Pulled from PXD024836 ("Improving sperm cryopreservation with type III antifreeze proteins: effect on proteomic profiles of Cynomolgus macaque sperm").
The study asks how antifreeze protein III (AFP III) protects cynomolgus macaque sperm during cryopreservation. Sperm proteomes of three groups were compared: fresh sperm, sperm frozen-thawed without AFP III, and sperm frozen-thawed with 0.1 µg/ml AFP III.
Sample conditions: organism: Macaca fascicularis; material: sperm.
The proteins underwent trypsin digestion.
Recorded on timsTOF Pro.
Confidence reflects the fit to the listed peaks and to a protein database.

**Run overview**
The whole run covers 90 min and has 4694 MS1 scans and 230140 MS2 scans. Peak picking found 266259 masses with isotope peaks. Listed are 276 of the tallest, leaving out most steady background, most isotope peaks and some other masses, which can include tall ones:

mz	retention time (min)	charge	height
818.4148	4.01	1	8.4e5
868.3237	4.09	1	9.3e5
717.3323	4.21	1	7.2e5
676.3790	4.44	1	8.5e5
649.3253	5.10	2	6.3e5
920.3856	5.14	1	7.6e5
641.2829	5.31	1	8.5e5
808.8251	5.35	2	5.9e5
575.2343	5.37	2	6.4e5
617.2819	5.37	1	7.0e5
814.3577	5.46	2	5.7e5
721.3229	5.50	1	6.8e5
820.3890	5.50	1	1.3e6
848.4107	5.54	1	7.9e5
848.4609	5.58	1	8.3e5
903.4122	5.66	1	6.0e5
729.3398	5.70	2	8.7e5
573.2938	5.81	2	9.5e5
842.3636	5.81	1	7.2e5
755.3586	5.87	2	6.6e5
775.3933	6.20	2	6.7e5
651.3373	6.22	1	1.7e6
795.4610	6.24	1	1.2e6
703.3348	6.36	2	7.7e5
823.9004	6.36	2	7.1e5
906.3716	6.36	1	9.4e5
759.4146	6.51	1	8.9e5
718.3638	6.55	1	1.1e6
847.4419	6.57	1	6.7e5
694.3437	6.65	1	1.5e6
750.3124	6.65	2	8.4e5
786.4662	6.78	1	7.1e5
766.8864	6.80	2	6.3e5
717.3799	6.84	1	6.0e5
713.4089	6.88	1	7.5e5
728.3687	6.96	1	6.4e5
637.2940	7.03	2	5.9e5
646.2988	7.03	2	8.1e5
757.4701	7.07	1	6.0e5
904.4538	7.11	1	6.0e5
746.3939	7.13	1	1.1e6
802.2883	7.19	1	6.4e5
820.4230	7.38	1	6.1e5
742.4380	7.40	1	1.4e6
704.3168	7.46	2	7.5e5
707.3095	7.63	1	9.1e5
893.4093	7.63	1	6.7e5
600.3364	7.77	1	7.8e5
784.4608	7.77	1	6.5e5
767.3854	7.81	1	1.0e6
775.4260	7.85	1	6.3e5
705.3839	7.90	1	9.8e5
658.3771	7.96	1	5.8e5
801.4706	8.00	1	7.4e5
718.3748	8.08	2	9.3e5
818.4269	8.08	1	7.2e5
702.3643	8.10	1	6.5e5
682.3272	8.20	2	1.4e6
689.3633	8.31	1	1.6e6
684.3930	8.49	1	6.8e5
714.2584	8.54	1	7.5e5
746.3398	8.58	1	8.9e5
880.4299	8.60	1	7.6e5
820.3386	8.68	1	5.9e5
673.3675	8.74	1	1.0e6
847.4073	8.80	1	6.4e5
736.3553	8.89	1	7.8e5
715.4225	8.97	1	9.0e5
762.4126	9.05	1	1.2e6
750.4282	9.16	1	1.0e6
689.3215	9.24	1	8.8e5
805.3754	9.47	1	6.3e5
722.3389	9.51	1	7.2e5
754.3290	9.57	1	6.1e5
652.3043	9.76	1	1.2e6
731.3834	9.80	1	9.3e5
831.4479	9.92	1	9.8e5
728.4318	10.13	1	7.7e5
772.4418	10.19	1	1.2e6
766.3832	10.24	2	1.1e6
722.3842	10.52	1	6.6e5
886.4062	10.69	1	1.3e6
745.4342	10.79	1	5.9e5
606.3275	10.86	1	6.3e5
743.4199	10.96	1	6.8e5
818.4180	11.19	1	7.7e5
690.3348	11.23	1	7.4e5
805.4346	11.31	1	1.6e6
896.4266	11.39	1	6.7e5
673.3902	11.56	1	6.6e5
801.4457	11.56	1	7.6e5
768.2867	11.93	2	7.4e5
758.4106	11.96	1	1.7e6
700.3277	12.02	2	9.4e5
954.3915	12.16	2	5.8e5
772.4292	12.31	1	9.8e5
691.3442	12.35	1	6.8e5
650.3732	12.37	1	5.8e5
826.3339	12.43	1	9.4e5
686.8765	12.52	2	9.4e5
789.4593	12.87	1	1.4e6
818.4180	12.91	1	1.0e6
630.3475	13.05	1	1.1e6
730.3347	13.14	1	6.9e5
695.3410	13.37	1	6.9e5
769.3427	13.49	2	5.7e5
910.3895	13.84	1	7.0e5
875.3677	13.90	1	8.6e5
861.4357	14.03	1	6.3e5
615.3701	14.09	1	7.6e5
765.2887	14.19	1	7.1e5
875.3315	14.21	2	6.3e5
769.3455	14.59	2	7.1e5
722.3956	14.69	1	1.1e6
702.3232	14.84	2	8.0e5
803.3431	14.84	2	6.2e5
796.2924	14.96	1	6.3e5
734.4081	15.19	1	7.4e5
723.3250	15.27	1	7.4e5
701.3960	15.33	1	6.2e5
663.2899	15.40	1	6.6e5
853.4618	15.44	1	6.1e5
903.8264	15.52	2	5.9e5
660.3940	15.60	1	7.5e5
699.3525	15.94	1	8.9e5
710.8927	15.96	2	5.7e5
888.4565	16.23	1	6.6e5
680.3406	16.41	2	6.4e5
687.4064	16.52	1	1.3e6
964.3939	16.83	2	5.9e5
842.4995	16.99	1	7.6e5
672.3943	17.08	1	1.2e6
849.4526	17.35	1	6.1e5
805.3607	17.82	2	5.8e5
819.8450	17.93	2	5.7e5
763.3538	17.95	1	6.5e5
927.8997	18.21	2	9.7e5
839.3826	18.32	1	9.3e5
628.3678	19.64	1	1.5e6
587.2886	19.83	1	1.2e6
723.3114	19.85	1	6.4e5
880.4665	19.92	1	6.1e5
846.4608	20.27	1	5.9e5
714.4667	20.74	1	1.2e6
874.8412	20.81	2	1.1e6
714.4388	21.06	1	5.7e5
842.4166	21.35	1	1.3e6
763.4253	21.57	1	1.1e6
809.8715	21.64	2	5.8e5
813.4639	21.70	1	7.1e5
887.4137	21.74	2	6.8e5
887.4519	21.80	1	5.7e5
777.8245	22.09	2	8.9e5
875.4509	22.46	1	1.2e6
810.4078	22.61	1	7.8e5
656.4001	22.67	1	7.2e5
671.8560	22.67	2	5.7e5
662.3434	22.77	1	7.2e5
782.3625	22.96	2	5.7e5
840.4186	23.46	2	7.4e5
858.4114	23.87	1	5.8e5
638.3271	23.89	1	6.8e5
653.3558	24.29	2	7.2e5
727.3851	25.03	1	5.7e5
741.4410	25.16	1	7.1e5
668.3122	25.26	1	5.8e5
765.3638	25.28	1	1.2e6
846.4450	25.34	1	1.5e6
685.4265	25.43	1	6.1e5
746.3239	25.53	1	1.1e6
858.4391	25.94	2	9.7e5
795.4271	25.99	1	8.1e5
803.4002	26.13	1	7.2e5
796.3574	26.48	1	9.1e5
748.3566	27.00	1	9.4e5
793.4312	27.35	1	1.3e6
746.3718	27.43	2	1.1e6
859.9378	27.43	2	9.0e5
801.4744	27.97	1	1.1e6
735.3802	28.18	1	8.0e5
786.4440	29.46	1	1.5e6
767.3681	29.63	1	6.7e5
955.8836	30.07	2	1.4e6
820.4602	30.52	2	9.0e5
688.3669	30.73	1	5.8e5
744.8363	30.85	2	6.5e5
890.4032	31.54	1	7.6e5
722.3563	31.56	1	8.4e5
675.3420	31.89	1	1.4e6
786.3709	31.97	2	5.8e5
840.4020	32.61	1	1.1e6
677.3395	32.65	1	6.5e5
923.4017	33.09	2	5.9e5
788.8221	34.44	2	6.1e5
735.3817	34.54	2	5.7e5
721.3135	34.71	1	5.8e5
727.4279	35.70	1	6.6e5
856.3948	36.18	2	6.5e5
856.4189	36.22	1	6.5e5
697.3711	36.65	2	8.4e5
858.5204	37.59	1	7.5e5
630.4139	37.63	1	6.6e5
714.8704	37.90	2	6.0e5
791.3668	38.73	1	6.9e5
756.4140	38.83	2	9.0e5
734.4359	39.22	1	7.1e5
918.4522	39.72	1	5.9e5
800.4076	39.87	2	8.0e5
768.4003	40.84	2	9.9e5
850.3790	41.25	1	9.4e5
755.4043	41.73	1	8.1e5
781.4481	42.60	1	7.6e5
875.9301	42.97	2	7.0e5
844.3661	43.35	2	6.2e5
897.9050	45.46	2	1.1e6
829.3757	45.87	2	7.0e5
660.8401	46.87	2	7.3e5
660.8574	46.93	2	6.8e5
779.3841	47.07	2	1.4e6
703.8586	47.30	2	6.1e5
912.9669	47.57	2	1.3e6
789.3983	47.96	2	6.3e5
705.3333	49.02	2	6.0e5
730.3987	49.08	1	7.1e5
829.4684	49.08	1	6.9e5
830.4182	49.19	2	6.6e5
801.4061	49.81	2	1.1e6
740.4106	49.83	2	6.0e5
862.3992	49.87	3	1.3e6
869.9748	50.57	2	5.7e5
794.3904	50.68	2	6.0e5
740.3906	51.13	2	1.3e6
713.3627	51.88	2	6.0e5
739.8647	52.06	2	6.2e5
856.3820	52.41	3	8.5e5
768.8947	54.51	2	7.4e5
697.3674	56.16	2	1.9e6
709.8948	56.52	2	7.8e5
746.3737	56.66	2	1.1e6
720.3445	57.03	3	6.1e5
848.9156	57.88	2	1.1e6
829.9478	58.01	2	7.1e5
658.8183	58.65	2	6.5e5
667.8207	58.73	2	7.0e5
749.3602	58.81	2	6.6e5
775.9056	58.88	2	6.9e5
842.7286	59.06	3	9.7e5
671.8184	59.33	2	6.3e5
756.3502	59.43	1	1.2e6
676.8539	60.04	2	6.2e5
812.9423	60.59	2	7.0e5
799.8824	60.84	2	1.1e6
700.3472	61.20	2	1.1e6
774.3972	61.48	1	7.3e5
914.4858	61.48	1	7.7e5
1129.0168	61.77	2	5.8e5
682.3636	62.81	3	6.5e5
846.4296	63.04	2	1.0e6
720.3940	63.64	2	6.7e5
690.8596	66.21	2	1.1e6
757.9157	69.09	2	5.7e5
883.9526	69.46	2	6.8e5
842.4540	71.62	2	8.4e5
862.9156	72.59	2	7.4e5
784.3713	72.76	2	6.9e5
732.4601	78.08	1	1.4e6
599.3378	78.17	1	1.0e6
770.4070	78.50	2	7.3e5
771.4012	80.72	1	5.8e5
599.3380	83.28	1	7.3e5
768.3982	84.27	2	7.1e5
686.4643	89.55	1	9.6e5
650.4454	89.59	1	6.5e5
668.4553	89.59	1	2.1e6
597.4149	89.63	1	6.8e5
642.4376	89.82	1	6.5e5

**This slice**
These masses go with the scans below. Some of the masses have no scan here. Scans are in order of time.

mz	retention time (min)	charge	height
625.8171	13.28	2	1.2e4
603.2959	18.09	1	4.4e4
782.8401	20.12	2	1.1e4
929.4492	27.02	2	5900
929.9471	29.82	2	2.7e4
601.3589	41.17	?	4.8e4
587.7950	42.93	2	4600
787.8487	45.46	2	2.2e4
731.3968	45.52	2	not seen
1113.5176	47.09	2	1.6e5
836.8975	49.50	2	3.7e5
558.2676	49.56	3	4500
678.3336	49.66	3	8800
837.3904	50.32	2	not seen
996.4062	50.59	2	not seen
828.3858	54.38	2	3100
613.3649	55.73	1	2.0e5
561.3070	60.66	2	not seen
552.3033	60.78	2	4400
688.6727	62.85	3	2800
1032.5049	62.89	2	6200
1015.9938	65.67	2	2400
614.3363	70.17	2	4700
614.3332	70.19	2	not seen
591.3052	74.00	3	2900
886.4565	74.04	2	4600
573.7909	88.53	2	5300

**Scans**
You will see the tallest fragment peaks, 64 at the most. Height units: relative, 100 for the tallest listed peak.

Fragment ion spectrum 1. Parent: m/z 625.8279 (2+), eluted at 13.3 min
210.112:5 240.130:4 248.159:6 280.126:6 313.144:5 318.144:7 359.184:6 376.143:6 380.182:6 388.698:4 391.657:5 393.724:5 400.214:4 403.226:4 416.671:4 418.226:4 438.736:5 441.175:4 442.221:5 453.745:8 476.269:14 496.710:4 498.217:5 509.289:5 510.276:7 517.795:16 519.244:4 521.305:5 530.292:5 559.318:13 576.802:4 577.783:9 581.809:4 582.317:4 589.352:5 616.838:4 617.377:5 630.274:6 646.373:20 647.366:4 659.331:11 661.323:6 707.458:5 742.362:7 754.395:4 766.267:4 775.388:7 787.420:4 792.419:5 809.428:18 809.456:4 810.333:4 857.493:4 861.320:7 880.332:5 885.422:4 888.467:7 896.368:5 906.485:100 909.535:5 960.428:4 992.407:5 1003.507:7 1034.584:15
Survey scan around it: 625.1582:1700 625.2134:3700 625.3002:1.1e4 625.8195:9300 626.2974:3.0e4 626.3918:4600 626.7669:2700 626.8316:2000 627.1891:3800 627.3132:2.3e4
Peak assignments: 248.159 y(2)+, 476.269 y(4)+, 589.352 y(5)+, 775.388 b(6)+, 888.467 b(7)+, 1003.507 b(8)+
Peptide: LC[+57.0215]MTRLLDTK - speculative, 35%

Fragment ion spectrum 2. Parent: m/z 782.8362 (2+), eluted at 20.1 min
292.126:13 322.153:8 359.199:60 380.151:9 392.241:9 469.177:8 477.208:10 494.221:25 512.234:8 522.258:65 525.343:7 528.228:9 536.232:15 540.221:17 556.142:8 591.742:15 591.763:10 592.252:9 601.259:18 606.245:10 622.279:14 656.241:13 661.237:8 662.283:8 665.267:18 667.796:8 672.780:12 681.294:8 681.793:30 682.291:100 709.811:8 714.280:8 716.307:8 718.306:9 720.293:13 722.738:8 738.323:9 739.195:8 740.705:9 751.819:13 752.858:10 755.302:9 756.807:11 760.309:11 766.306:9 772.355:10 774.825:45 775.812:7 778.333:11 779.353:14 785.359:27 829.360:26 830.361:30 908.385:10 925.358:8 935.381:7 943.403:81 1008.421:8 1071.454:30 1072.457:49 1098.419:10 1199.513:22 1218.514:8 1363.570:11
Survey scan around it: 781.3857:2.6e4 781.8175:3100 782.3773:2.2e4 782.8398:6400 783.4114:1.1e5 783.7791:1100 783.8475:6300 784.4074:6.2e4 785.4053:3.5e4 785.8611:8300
Peak assignments: 292.126 YQ internal, 359.199 y(3)+, 494.221 b(4)+, 522.258 y(4)+, 536.232 y(8)++, 591.742 y(9)-NH3++, 622.279 b(5)+, 665.267 y(5)-NH3+, 672.780 y(10)-H2O++, 681.793 y(10)++, 682.291 y(5)+, 718.306 b(6)-H2O+, 829.360 y(6)+, 943.403 y(7)+, 1071.454 y(8)+, 1199.513 y(9)+
Peptide: TTYQQNFC[+57.0215]YPSR - firm, 99%

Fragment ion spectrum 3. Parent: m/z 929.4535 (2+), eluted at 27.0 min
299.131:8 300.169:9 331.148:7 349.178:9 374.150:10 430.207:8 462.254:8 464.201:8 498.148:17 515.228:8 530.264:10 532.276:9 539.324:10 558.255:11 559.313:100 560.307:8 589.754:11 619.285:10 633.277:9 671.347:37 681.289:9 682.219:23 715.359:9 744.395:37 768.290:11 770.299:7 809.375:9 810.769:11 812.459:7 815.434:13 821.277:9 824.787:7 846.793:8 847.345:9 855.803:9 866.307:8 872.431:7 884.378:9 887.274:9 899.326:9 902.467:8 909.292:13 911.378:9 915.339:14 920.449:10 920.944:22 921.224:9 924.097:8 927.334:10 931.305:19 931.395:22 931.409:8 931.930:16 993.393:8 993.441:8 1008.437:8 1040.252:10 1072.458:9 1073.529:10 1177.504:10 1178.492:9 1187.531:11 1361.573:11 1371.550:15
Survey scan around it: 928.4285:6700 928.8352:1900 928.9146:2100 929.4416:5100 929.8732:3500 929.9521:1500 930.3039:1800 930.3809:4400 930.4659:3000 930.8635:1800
Peak assignments: 349.178 y(3)+, 430.207 b(4)+, 462.254 y(4)+, 558.255 b(5)+, 559.313 y(5)+, 671.347 b(6)+, 744.395 y(7)+, 815.434 y(8)+, 902.467 y(9)+, 920.449 p-H2O++, 920.944 p-NH3++, 1073.529 y(11)+
Peptide: AINMQLNNGSAGQPISSR - good, 90%

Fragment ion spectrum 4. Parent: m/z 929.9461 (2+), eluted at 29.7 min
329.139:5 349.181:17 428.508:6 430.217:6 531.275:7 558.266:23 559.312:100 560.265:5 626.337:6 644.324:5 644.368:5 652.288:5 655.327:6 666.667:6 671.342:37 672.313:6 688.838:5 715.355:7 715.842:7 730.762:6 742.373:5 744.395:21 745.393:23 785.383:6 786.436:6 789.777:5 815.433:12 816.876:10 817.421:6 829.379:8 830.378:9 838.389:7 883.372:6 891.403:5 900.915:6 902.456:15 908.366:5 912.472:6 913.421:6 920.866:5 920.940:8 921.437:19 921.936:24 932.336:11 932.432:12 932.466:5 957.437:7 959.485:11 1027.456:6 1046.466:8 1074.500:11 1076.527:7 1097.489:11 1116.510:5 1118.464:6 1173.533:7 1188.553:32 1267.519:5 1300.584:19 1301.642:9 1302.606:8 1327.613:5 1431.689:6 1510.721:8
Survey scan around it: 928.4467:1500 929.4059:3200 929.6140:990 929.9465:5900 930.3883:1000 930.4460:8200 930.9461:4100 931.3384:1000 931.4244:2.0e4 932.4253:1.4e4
Against scan 3, this peptide measures about 0.99 Da heavier. Recurring here: that scan's b(5)+, b(6)+, y(3)+, y(5)+, y(7)+, y(8)+ and y(9)+. Moved by the same mass: that scan's y(11)+ to 1074.500.
Peak assignments: 349.181 y(3)+, 558.266 b(5)+, 559.312 y(5)+, 671.342 b(6)+, 715.355 y(14)++, 744.395 y(7)+, 785.383 b(7)+, 815.433 y(8)+, 829.379 y(16)-NH3++, 902.456 y(9)+, 920.940 p-H2O++, 921.437 p-NH3++, 921.936 p-NH3++ isotope, 957.437 b(9)+, 959.485 y(10)+, 1027.456 b(10)-NH3+, 1074.500 y(11)+, 1097.489 b(11)-H2O+, 1188.553 y(12)+, 1300.584 b(13)+, 1301.642 y(13)+, 1510.721 b(15)+
Peptide: AINMQLNN[+0.9840]GSAGQPISSR - firm, 98%

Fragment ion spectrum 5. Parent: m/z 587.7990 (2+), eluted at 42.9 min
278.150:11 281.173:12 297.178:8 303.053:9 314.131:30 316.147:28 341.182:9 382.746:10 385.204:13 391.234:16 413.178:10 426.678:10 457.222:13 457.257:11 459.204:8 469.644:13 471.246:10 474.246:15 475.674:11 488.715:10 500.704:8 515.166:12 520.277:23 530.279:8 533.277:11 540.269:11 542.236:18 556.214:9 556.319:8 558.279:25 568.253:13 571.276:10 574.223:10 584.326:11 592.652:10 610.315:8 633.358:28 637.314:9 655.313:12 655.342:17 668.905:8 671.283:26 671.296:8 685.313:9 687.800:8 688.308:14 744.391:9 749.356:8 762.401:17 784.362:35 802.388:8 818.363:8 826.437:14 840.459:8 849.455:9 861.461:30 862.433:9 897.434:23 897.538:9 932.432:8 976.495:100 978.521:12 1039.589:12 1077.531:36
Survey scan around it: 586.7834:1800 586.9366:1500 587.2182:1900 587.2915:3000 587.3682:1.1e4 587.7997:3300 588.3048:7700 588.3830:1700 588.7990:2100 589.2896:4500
Peak assignments: 278.150 y(2)+, 314.131 b(3)+, 316.147 TDV internal, 391.234 y(3)+, 457.222 DVEL internal, 520.277 y(4)+, 530.279 y(9)-H2O++, 542.236 b(5)+, 633.358 y(5)+, 637.314 b(6)-H2O+, 655.313 b(6)+, 744.391 y(6)-H2O+, 762.401 y(6)+, 784.362 b(7)+, 861.461 y(7)+, 897.434 b(8)+, 976.495 y(8)+, 1077.531 y(9)+
Peptide: PTDVELEIMK - firm, 99%

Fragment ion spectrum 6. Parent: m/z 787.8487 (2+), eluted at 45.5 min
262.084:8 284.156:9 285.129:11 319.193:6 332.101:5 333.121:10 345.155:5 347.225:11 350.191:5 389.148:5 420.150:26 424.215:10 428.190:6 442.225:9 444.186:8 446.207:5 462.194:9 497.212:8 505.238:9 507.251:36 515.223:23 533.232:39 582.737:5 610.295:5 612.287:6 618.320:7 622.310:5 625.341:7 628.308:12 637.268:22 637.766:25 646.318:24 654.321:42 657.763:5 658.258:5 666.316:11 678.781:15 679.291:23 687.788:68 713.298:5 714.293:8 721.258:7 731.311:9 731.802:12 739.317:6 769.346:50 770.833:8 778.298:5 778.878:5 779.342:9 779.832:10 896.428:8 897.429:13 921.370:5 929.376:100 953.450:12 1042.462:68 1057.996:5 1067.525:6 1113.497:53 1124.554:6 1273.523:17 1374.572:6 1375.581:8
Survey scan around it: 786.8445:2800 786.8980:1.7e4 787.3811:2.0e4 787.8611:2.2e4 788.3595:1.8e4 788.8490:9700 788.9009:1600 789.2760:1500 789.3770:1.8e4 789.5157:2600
Peak assignments: 262.084 TC[+57.0215] internal, 284.156 b(3)-H2O+, 333.121 TC[+57.0215]A internal, 345.155 C[+57.0215]AL internal, 347.225 y(3)+, 420.150 STC[+57.0215]A internal, 444.186 b(4)-H2O+, 462.194 b(4)+, 505.238 a(5)+, 507.251 y(4)+, 515.223 b(5)-H2O+, 533.232 b(5)+, 618.320 a(6)+, 628.308 b(6)-H2O+, 637.268 y(10)++, 637.766 y(10)++ isotope, 646.318 b(6)+, 654.321 y(5)+, 678.781 y(11)-H2O++, 687.788 y(11)++, 731.311 y(12)++, 769.346 y(6)+, 779.342 p-NH3++, 921.370 b(8)+, 929.376 y(7)+, 1042.462 y(8)+, 1113.497 y(9)+, 1273.523 y(10)+, 1374.572 y(11)+, 1375.581 y(11)+ isotope
Peptide: LSTC[+57.0215]ALC[+57.0215]DFC[+57.0215]SLK - firm, 99%

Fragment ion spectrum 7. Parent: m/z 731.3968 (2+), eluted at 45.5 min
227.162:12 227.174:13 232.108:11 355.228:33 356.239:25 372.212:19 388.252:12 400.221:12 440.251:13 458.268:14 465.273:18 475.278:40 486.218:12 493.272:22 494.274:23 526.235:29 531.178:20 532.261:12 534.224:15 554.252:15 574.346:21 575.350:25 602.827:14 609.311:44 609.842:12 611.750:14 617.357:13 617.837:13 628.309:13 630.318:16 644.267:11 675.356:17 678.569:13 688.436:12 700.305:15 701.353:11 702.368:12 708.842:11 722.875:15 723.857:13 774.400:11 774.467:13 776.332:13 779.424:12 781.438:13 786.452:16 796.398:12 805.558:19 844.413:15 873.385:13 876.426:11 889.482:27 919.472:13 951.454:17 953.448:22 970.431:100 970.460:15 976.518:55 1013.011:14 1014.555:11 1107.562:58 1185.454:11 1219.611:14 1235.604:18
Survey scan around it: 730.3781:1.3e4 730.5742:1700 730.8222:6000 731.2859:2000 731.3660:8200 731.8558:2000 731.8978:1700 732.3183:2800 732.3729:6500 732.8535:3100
Peak assignments: 227.174 b(2)+, 355.228 b(3)+, 388.252 y(3)+, 458.268 y(4)-NH3+, 475.278 y(4)+, 574.346 y(5)+, 609.311 y(11)-H2O++, 722.875 p-NH3++, 774.467 y(7)+, 889.482 y(8)+, 970.460 b(9)-NH3+, 976.518 y(9)+, 1107.562 y(10)+, 1235.604 y(11)+
Peptide: ILQMSDSLVSIQK - firm, 99%

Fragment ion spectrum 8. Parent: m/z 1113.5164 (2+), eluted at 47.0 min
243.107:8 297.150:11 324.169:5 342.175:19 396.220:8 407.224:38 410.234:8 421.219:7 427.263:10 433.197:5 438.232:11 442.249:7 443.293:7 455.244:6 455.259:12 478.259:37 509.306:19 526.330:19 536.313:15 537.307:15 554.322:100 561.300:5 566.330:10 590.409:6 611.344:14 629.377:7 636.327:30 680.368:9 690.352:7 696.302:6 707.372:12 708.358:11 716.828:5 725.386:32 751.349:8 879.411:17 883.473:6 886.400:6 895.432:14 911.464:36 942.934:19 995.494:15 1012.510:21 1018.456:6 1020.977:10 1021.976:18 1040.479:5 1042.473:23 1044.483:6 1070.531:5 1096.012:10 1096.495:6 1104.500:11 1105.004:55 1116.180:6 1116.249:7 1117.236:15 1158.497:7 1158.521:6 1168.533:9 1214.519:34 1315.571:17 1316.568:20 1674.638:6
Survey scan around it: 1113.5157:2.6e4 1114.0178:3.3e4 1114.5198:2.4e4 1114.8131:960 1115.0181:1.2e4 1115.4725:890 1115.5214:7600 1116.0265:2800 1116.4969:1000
Peak assignments: 243.107 b(3)+, 342.175 b(4)+, 407.224 y(3)+, 427.263 a(5)+, 438.232 b(5)-NH3+, 455.259 b(5)+, 478.259 y(4)+, 526.330 a(6)+, 536.313 b(6)-H2O+, 554.322 b(6)+, 561.300 y(5)-H2O+, 611.344 b(7)+, 636.327 y(6)+, 707.372 b(8)-H2O+, 708.358 b(8)-NH3+, 725.386 b(8)+, 751.349 y(7)+, 879.411 y(8)+, 883.473 a(9)+, 886.400 y(16)++, 911.464 b(9)+, 942.934 y(17)++, 995.494 b(10)-NH3+, 1012.510 b(10)+, 1020.977 y(19)++, 1042.473 y(9)+, 1104.500 p-H2O++, 1105.004 p-NH3++, 1214.519 y(11)+, 1315.571 y(12)+, 1316.568 y(12)+ isotope
Peptide: GQGVLVGNWTGDYQDGTAPYK - firm, 99%

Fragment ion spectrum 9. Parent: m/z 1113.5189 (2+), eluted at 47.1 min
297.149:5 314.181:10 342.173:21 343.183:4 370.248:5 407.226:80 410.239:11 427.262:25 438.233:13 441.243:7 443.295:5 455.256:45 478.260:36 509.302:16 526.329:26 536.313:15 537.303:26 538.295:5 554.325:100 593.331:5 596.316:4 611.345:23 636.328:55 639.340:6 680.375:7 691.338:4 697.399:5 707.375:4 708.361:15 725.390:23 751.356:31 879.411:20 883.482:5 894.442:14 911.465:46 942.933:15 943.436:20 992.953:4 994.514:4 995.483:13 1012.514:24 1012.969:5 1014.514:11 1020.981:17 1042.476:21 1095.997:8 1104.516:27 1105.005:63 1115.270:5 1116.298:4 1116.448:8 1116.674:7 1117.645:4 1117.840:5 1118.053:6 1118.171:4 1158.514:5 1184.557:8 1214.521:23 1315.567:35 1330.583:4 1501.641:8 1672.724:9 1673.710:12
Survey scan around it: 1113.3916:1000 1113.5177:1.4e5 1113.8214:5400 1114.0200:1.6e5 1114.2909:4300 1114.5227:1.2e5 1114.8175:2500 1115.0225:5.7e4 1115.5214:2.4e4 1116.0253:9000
Same precursor as scan 8 and at about the same time. The peaks in common include that scan's y(6)+, y(7)+, y(8)+, y(9)+, y(11)+, y(12)+, y(17)++ and y(19)++.
Peak assignments: 314.181 a(4)+, 342.173 b(4)+, 407.226 y(3)+, 427.262 a(5)+, 438.233 b(5)-NH3+, 455.256 b(5)+, 478.260 y(4)+, 526.329 a(6)+, 536.313 b(6)-H2O+, 537.303 b(6)-NH3+, 554.325 b(6)+, 593.331 b(7)-H2O+, 611.345 b(7)+, 636.328 y(6)+, 707.375 b(8)-H2O+, 708.361 b(8)-NH3+, 725.390 b(8)+, 751.356 y(7)+, 879.411 y(8)+, 894.442 b(9)-NH3+, 911.465 b(9)+, 942.933 y(17)++, 943.436 y(17)++ isotope, 995.483 b(10)-NH3+, 1012.514 b(10)+, 1020.981 y(19)++, 1042.476 y(9)+, 1104.516 p-H2O++, 1105.005 p-NH3++, 1184.557 b(12)+, 1214.521 y(11)+, 1315.567 y(12)+, 1330.583 b(13)-NH3+, 1501.641 y(13)+
Peptide: GQGVLVGNWTGDYQDGTAPYK - firm, 99%

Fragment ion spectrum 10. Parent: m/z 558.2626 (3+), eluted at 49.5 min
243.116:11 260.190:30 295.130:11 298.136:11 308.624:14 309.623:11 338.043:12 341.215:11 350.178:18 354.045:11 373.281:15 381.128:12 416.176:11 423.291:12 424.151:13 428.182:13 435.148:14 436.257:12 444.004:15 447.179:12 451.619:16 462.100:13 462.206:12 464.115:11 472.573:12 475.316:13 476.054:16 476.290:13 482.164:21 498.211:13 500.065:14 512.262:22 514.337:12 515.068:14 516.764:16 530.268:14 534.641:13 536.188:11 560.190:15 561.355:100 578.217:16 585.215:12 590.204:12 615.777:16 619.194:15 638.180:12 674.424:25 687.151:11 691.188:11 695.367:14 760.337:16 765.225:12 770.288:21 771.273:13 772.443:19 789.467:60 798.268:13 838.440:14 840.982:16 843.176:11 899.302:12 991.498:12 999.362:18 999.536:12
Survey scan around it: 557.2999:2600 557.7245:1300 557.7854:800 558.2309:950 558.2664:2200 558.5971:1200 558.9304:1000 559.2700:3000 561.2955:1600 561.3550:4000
Peak assignments: 260.190 y(2)+, 373.281 y(3)+, 561.355 y(5)+, 590.204 b(5)-NH3+, 770.288 b(6)+, 772.443 y(7)-NH3+, 789.467 y(7)+, 999.362 b(8)+
Peptide: FANC[+57.0215]NYNDISTLLK - good, 90%

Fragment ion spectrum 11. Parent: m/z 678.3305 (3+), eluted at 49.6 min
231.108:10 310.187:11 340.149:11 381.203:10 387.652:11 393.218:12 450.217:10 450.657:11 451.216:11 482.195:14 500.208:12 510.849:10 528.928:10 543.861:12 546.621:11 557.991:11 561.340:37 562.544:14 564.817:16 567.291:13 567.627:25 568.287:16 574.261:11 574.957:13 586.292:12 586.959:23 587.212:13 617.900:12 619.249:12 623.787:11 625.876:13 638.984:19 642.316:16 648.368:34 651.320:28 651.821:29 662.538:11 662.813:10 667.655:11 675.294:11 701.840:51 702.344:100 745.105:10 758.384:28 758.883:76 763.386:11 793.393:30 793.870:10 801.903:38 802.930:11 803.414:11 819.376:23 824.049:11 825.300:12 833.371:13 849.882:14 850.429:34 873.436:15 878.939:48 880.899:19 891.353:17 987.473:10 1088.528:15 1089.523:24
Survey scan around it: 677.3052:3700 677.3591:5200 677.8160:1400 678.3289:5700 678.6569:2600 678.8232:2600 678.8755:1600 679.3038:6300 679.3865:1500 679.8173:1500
Peak assignments: 393.218 y(7)++, 500.208 b(5)-H2O+, 561.340 y(5)+, 567.291 y(16)+++, 567.627 y(16)+++ isotope, 586.292 y(17)+++, 642.316 y(12)-H2O++, 648.368 y(6)+, 651.320 y(12)++, 651.821 y(12)++ isotope, 701.840 y(13)++, 758.384 y(14)++, 793.393 y(15)-NH3++, 801.903 y(15)++, 833.371 b(16)-NH3++, 850.429 y(16)++, 878.939 y(17)++, 987.473 y(9)+, 1088.528 y(10)+
Peptide: EFGPSLTNVTN[+0.9840]SHSPLGFK - tentative, 60%

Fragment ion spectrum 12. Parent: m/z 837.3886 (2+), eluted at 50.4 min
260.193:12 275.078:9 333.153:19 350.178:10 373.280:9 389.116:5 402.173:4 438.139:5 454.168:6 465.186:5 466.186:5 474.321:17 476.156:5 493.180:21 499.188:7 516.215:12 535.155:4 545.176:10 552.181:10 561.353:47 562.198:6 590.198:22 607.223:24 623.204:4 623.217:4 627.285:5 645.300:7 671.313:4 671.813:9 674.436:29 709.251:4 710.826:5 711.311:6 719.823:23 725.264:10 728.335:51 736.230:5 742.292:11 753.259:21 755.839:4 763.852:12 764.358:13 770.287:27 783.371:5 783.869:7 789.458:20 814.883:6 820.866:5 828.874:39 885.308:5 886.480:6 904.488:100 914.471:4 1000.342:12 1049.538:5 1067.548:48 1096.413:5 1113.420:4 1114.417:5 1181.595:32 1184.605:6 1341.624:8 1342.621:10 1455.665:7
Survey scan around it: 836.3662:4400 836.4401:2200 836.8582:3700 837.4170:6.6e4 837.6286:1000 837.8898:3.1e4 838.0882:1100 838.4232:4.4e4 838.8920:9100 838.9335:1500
Compared with scan 10, the neutral mass is about 1.00 Da heavier. Recurring here: scan 10's b(6)+, y(2)+, y(3)+, y(5)+ and y(7)+. Moved by the same mass: that scan's b(8)+ to 1000.342.
Peak assignments: 260.193 y(2)+, 275.078 NC[+57.0215] internal, 333.153 b(3)+, 373.280 y(3)+, 389.116 NC[+57.0215]N internal, 438.139 C[+57.0215]NY internal, 465.186 a(4)+, 474.321 y(4)+, 476.156 b(4)-NH3+, 493.180 b(4)+, 552.181 NC[+57.0215]NY internal, 561.353 y(5)+, 590.198 b(5)-NH3+, 607.223 b(5)+, 671.313 y(11)++, 674.436 y(6)+, 719.823 y(12)-NH3++, 728.335 y(12)++, 742.292 a(6)+, 753.259 b(6)-NH3+, 763.852 y(13)++, 764.358 y(13)++ isotope, 770.287 b(6)+, 789.458 y(7)+, 828.874 p-NH3++, 885.308 b(7)+, 886.480 y(8)-H2O+, 904.488 y(8)+, 1000.342 b(8)+, 1049.538 y(9)-H2O+, 1067.548 y(9)+, 1113.420 b(9)+, 1114.417 b(9)+ isotope, 1181.595 y(10)+, 1341.624 y(11)+, 1342.621 y(11)+ isotope, 1455.665 y(12)+
Peptide: FANC[+57.0215]NYN[+0.9840]DISTLLK - firm, 99%

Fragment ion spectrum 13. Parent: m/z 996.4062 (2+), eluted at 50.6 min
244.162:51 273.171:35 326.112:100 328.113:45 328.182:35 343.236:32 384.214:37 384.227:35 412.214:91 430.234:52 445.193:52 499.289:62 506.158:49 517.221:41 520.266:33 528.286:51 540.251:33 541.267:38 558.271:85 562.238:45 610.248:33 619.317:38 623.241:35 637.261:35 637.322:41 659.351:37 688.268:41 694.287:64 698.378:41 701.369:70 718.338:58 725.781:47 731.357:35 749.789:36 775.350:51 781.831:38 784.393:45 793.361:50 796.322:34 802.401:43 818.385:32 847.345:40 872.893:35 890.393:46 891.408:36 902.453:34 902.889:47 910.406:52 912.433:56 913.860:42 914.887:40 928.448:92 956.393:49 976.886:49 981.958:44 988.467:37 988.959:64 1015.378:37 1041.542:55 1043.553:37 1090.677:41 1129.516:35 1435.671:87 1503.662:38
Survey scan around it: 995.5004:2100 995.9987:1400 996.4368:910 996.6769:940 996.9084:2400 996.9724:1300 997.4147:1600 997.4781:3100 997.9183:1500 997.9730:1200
Peak assignments: 326.112 y(2)+, 412.214 b(5)-H2O+, 775.350 b(8)-H2O+, 793.361 b(8)+, 913.860 b(16)++
Peptide: GSSVVAYEGQSWHDYC[+57.0215]F - fair, 70%

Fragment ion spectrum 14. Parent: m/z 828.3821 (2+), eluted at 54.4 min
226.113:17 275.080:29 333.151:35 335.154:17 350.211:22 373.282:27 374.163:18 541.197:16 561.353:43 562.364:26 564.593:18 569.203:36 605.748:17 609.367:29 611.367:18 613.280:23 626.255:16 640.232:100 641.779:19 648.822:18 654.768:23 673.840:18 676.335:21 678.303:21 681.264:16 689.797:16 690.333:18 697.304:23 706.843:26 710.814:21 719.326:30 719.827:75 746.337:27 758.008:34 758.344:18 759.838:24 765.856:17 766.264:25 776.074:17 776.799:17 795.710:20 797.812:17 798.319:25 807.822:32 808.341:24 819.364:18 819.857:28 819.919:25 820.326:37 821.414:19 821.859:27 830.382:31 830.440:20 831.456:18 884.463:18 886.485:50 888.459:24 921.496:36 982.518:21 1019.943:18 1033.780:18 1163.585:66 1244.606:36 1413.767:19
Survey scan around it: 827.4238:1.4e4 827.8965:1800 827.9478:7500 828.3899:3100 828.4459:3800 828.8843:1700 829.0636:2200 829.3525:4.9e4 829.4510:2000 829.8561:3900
Peak assignments: 333.151 b(3)+, 373.282 y(3)+, 561.353 y(5)+, 710.814 y(12)-NH3++, 719.326 y(12)++, 746.337 y(13)-NH3++, 819.364 p-H2O++, 819.857 p-NH3++, 886.485 y(8)+, 1163.585 y(10)+
Peptide: FANC[+57.0215]NYN[-17.0265]DISTLLK - speculative, 35%

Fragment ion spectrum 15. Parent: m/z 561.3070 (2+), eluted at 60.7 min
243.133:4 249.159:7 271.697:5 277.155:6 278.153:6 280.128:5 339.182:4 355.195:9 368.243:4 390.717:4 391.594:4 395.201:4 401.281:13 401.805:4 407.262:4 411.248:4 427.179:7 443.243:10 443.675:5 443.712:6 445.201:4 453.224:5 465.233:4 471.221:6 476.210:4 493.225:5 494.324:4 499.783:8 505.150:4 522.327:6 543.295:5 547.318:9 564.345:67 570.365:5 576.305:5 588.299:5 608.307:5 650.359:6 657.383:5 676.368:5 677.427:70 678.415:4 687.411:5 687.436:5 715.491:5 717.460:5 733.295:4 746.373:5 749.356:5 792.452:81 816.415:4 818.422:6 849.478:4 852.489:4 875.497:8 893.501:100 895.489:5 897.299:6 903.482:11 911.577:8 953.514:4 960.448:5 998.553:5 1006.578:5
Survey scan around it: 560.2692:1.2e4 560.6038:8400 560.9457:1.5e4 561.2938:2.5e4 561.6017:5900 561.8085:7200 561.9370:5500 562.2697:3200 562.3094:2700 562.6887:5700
Peak assignments: 401.281 y(3)+, 427.179 b(4)-H2O+, 443.243 LTDI internal, 493.225 TDIY internal, 547.318 y(4)-NH3+, 564.345 y(4)+, 677.427 y(5)+, 792.452 y(6)+, 875.497 y(7)-H2O+, 893.501 y(7)+, 1006.578 y(8)+
Peptide: DLTDIYLLR - firm, 99%

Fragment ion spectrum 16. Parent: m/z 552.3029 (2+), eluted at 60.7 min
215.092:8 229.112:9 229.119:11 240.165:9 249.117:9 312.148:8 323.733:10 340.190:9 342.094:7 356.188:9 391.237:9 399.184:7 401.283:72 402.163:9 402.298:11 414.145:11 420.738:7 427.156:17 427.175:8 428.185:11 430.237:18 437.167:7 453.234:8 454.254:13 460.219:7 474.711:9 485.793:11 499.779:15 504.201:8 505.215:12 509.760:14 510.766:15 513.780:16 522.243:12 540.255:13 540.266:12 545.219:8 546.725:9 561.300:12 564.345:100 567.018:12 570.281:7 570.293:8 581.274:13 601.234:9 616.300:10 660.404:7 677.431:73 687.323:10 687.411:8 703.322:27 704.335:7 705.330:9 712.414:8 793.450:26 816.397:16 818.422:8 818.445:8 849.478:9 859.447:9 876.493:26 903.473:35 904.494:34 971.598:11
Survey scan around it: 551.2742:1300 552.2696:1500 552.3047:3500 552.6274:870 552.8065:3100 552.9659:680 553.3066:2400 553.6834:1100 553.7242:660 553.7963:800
Peak assignments: 229.119 b(2)+, 312.148 b(3)+, 399.184 a(4)+, 401.283 y(3)+, 427.175 b(4)+, 485.793 y(8)-H2O++, 522.243 b(5)-H2O+, 540.266 b(5)+, 564.345 y(4)+, 660.404 y(5)-NH3+, 677.431 y(5)+, 703.322 b(6)+, 816.397 b(7)+
Peptide: DLT[-18.0106]DIYLLR - tentative, 50% / DLTD[-18.0106]IYLLR - speculative, 35% / D[-18.0106]LTDIYLLR - speculative, 5%

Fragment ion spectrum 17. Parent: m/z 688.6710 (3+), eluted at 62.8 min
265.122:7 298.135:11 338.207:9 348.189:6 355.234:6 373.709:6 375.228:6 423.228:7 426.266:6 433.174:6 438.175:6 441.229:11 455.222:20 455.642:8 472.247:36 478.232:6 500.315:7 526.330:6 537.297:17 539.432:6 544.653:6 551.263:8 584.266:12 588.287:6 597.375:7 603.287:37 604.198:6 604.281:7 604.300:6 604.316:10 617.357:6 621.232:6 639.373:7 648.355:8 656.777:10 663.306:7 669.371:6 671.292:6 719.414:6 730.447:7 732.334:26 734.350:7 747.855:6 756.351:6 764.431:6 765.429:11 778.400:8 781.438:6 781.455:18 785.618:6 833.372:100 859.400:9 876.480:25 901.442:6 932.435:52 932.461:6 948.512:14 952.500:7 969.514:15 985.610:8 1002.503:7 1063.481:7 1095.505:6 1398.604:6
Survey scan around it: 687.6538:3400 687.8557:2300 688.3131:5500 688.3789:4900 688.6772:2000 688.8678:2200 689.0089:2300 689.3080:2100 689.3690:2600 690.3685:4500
Peak assignments: 355.234 IQI internal, 423.228 b(4)-H2O+, 426.266 AIQI internal, 455.222 y(4)-NH3+, 472.247 y(4)+, 537.297 b(5)-NH3+, 603.287 y(5)+, 732.334 y(6)+, 764.431 b(8)-NH3+, 781.455 b(8)+, 833.372 y(7)+, 932.461 y(8)+, 952.500 b(10)-NH3+, 969.514 b(10)+, 1095.505 y(9)+
Peptide: QAIQILGGMGYVTEMPAER - good, 90%

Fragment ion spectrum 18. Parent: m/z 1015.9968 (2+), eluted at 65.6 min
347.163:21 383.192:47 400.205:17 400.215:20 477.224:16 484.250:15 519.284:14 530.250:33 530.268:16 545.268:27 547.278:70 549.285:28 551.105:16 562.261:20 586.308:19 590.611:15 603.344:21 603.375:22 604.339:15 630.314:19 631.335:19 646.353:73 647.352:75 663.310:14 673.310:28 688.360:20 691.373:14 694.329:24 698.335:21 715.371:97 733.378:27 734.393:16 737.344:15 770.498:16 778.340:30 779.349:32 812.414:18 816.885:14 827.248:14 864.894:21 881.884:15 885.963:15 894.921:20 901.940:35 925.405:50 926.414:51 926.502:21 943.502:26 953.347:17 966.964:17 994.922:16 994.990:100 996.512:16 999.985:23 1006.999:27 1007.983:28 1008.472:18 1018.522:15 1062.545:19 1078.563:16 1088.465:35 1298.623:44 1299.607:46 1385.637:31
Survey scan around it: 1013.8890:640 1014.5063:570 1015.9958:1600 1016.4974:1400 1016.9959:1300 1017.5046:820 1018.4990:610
Peak assignments: 383.192 b(3)-NH3+, 400.215 b(3)+, 519.284 a(4)+, 530.250 b(4)-NH3+, 545.268 b(9)-NH3++, 547.278 b(4)+, 562.261 y(4)+, 646.353 b(5)+, 715.371 b(6)-H2O+, 733.378 b(6)+, 737.344 PLYFTD internal, 778.340 y(6)+, 812.414 b(7)-H2O+, 901.940 y(14)++, 925.405 y(7)+, 926.414 y(7)+ isotope, 926.502 b(8)-NH3+, 943.502 b(8)+, 1006.999 p-H2O++, 1088.465 y(8)+, 1298.623 y(10)+, 1385.637 y(11)+
Peptide: VEK[+43.0058]FVSPLYFTDC[+57.0215]NLR - speculative, 30%

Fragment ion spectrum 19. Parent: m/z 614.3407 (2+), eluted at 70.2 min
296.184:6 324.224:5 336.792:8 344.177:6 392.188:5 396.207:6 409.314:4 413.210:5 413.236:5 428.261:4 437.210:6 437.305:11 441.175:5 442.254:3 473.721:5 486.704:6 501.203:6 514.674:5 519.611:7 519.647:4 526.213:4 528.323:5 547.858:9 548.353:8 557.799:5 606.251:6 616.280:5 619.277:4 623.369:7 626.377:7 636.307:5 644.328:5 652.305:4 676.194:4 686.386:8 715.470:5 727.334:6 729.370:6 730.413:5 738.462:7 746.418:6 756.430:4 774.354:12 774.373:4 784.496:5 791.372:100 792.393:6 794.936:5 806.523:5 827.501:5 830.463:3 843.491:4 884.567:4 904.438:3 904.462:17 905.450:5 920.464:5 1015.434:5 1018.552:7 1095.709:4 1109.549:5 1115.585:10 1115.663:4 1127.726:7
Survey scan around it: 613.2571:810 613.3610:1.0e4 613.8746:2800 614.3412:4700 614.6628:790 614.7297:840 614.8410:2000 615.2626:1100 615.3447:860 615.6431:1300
Peak assignments: 324.224 b(3)+, 409.314 a(4)+, 437.305 b(4)+, 557.799 y(10)++, 619.277 y(5)-H2O+, 774.354 y(7)-NH3+, 791.372 y(7)+, 904.462 y(8)+
Peptide: LPLLPGNSFNR - speculative, 35%

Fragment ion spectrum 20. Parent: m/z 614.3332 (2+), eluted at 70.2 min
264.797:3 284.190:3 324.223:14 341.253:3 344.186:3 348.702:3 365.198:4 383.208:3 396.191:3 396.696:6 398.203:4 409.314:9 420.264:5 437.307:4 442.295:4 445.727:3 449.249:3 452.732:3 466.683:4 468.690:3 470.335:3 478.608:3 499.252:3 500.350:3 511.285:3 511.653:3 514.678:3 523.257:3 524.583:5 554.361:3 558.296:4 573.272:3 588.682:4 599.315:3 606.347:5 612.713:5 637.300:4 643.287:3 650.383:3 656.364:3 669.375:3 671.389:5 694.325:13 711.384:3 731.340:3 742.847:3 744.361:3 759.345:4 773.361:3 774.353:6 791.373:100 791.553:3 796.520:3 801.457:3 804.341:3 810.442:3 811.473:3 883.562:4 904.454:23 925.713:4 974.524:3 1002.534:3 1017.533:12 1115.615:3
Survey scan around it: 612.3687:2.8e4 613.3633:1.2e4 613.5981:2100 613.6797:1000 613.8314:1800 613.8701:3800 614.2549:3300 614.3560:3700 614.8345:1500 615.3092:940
Peak assignments: 324.223 b(3)+, 396.191 y(7)++, 409.314 a(4)+, 437.307 b(4)+, 452.732 y(8)++, 523.257 y(4)+, 637.300 y(5)+, 694.325 y(6)+, 773.361 y(7)-H2O+, 774.353 y(7)-NH3+, 791.373 y(7)+, 904.454 y(8)+, 1017.533 y(9)+
Peptide: LPLLPGNSFNR - good, 90%

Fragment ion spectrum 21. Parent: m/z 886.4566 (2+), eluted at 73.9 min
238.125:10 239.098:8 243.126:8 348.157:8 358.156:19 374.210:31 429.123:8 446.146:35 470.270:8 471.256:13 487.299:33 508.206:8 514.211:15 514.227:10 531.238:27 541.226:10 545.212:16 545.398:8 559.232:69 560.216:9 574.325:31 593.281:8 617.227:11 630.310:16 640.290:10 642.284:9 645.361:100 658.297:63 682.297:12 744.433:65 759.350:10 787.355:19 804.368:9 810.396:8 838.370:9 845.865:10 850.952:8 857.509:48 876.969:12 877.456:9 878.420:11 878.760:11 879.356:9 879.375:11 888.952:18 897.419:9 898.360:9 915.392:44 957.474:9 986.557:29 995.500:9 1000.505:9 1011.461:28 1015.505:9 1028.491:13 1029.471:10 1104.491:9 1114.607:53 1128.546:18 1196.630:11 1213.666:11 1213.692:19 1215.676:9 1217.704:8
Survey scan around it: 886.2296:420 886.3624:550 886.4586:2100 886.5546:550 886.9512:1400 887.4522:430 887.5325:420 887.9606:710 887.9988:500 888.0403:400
Peak assignments: 358.156 DEI internal, 374.210 y(3)+, 429.123 b(4)-NH3+, 446.146 b(4)+, 470.270 y(4)-NH3+, 487.299 y(4)+, 531.238 a(5)+, 541.226 b(5)-H2O+, 559.232 b(5)+, 574.325 y(5)+, 640.290 b(6)-H2O+, 645.361 y(6)+, 658.297 b(6)+, 744.433 y(7)+, 857.509 y(8)+, 877.456 p-H2O++, 898.360 b(8)-NH3+, 915.392 b(8)+, 986.557 y(9)+, 1011.461 b(9)-NH3+, 1028.491 b(9)+, 1114.607 y(10)+, 1196.630 y(11)-NH3+, 1213.692 y(11)+
Peptide: SNDEIVQELVASIQAR - firm, 99%

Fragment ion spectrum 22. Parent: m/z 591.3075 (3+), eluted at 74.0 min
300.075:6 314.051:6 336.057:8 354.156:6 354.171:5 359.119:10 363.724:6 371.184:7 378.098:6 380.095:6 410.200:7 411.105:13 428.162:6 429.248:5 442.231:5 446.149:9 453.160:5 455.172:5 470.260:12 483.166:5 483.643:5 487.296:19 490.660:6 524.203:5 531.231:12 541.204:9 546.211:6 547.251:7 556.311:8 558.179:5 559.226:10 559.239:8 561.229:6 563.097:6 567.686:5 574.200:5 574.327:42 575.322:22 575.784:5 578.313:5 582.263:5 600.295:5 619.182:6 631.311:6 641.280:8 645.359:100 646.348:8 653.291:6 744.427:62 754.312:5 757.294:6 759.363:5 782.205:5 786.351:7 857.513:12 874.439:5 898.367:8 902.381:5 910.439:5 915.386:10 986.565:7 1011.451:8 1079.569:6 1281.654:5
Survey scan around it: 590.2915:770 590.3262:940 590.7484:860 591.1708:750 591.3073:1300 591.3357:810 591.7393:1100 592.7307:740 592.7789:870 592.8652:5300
The same neutral mass as scan 21, at another charge and at about the same time. The peaks in common include scan 21's b(5)+, b(8)+, y(4)+, y(5)+, y(6)+, y(7)+, y(8)+ and y(9)+.
Peak assignments: 300.075 b(3)-NH3+, 359.119 NDE internal, 446.149 b(4)+, 470.260 y(4)-NH3+, 487.296 y(4)+, 556.311 y(5)-H2O+, 559.239 b(5)+, 574.327 y(5)+, 641.280 b(6)-NH3+, 645.359 y(6)+, 744.427 y(7)+, 786.351 b(7)+, 857.513 y(8)+, 898.367 b(8)-NH3+, 915.386 b(8)+, 986.565 y(9)+, 1011.451 b(9)-NH3+
Peptide: SNDEIVQELVASIQAR - firm, 99%

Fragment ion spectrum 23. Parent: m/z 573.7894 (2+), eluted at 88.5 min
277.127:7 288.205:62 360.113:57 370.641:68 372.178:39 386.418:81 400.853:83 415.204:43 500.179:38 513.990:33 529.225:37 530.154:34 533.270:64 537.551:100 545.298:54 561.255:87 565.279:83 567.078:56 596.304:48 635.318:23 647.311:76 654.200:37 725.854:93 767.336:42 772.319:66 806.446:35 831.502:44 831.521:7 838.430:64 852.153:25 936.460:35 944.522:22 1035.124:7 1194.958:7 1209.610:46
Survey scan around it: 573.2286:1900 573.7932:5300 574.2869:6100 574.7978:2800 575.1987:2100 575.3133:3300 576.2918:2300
Peak assignments: none made
Peptide: not identified

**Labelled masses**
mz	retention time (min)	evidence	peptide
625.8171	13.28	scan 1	LC[+57.0215]MTRLLDTK (only a guess)
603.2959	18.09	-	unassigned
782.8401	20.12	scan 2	TTYQQNFC[+57.0215]YPSR
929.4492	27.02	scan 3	AINMQLNNGSAGQPISSR
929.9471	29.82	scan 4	AINMQLNN[+0.9840]GSAGQPISSR
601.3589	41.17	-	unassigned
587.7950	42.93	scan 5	PTDVELEIMK
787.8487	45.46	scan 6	LSTC[+57.0215]ALC[+57.0215]DFC[+57.0215]SLK
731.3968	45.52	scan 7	ILQMSDSLVSIQK
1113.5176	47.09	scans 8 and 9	GQGVLVGNWTGDYQDGTAPYK
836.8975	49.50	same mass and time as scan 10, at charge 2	FANC[+57.0215]NYNDISTLLK
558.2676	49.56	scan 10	FANC[+57.0215]NYNDISTLLK
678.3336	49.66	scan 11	EFGPSLTNVTN[+0.9840]SHSPLGFK (uncertain)
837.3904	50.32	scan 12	FANC[+57.0215]NYN[+0.9840]DISTLLK
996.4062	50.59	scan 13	GSSVVAYEGQSWHDYC[+57.0215]F (uncertain)
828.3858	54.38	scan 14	FANC[+57.0215]NYN[-17.0265]DISTLLK (only a guess)
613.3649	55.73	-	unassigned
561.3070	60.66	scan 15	DLTDIYLLR
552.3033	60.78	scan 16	DLT[-18.0106]DIYLLR (site uncertain)
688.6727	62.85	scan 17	QAIQILGGMGYVTEMPAER
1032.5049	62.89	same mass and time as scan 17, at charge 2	QAIQILGGMGYVTEMPAER
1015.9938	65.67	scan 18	VEK[+43.0058]FVSPLYFTDC[+57.0215]NLR (only a guess)
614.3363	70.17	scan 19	LPLLPGNSFNR (only a guess)
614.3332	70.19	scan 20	LPLLPGNSFNR
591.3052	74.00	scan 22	SNDEIVQELVASIQAR
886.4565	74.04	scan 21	SNDEIVQELVASIQAR
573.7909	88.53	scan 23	unassigned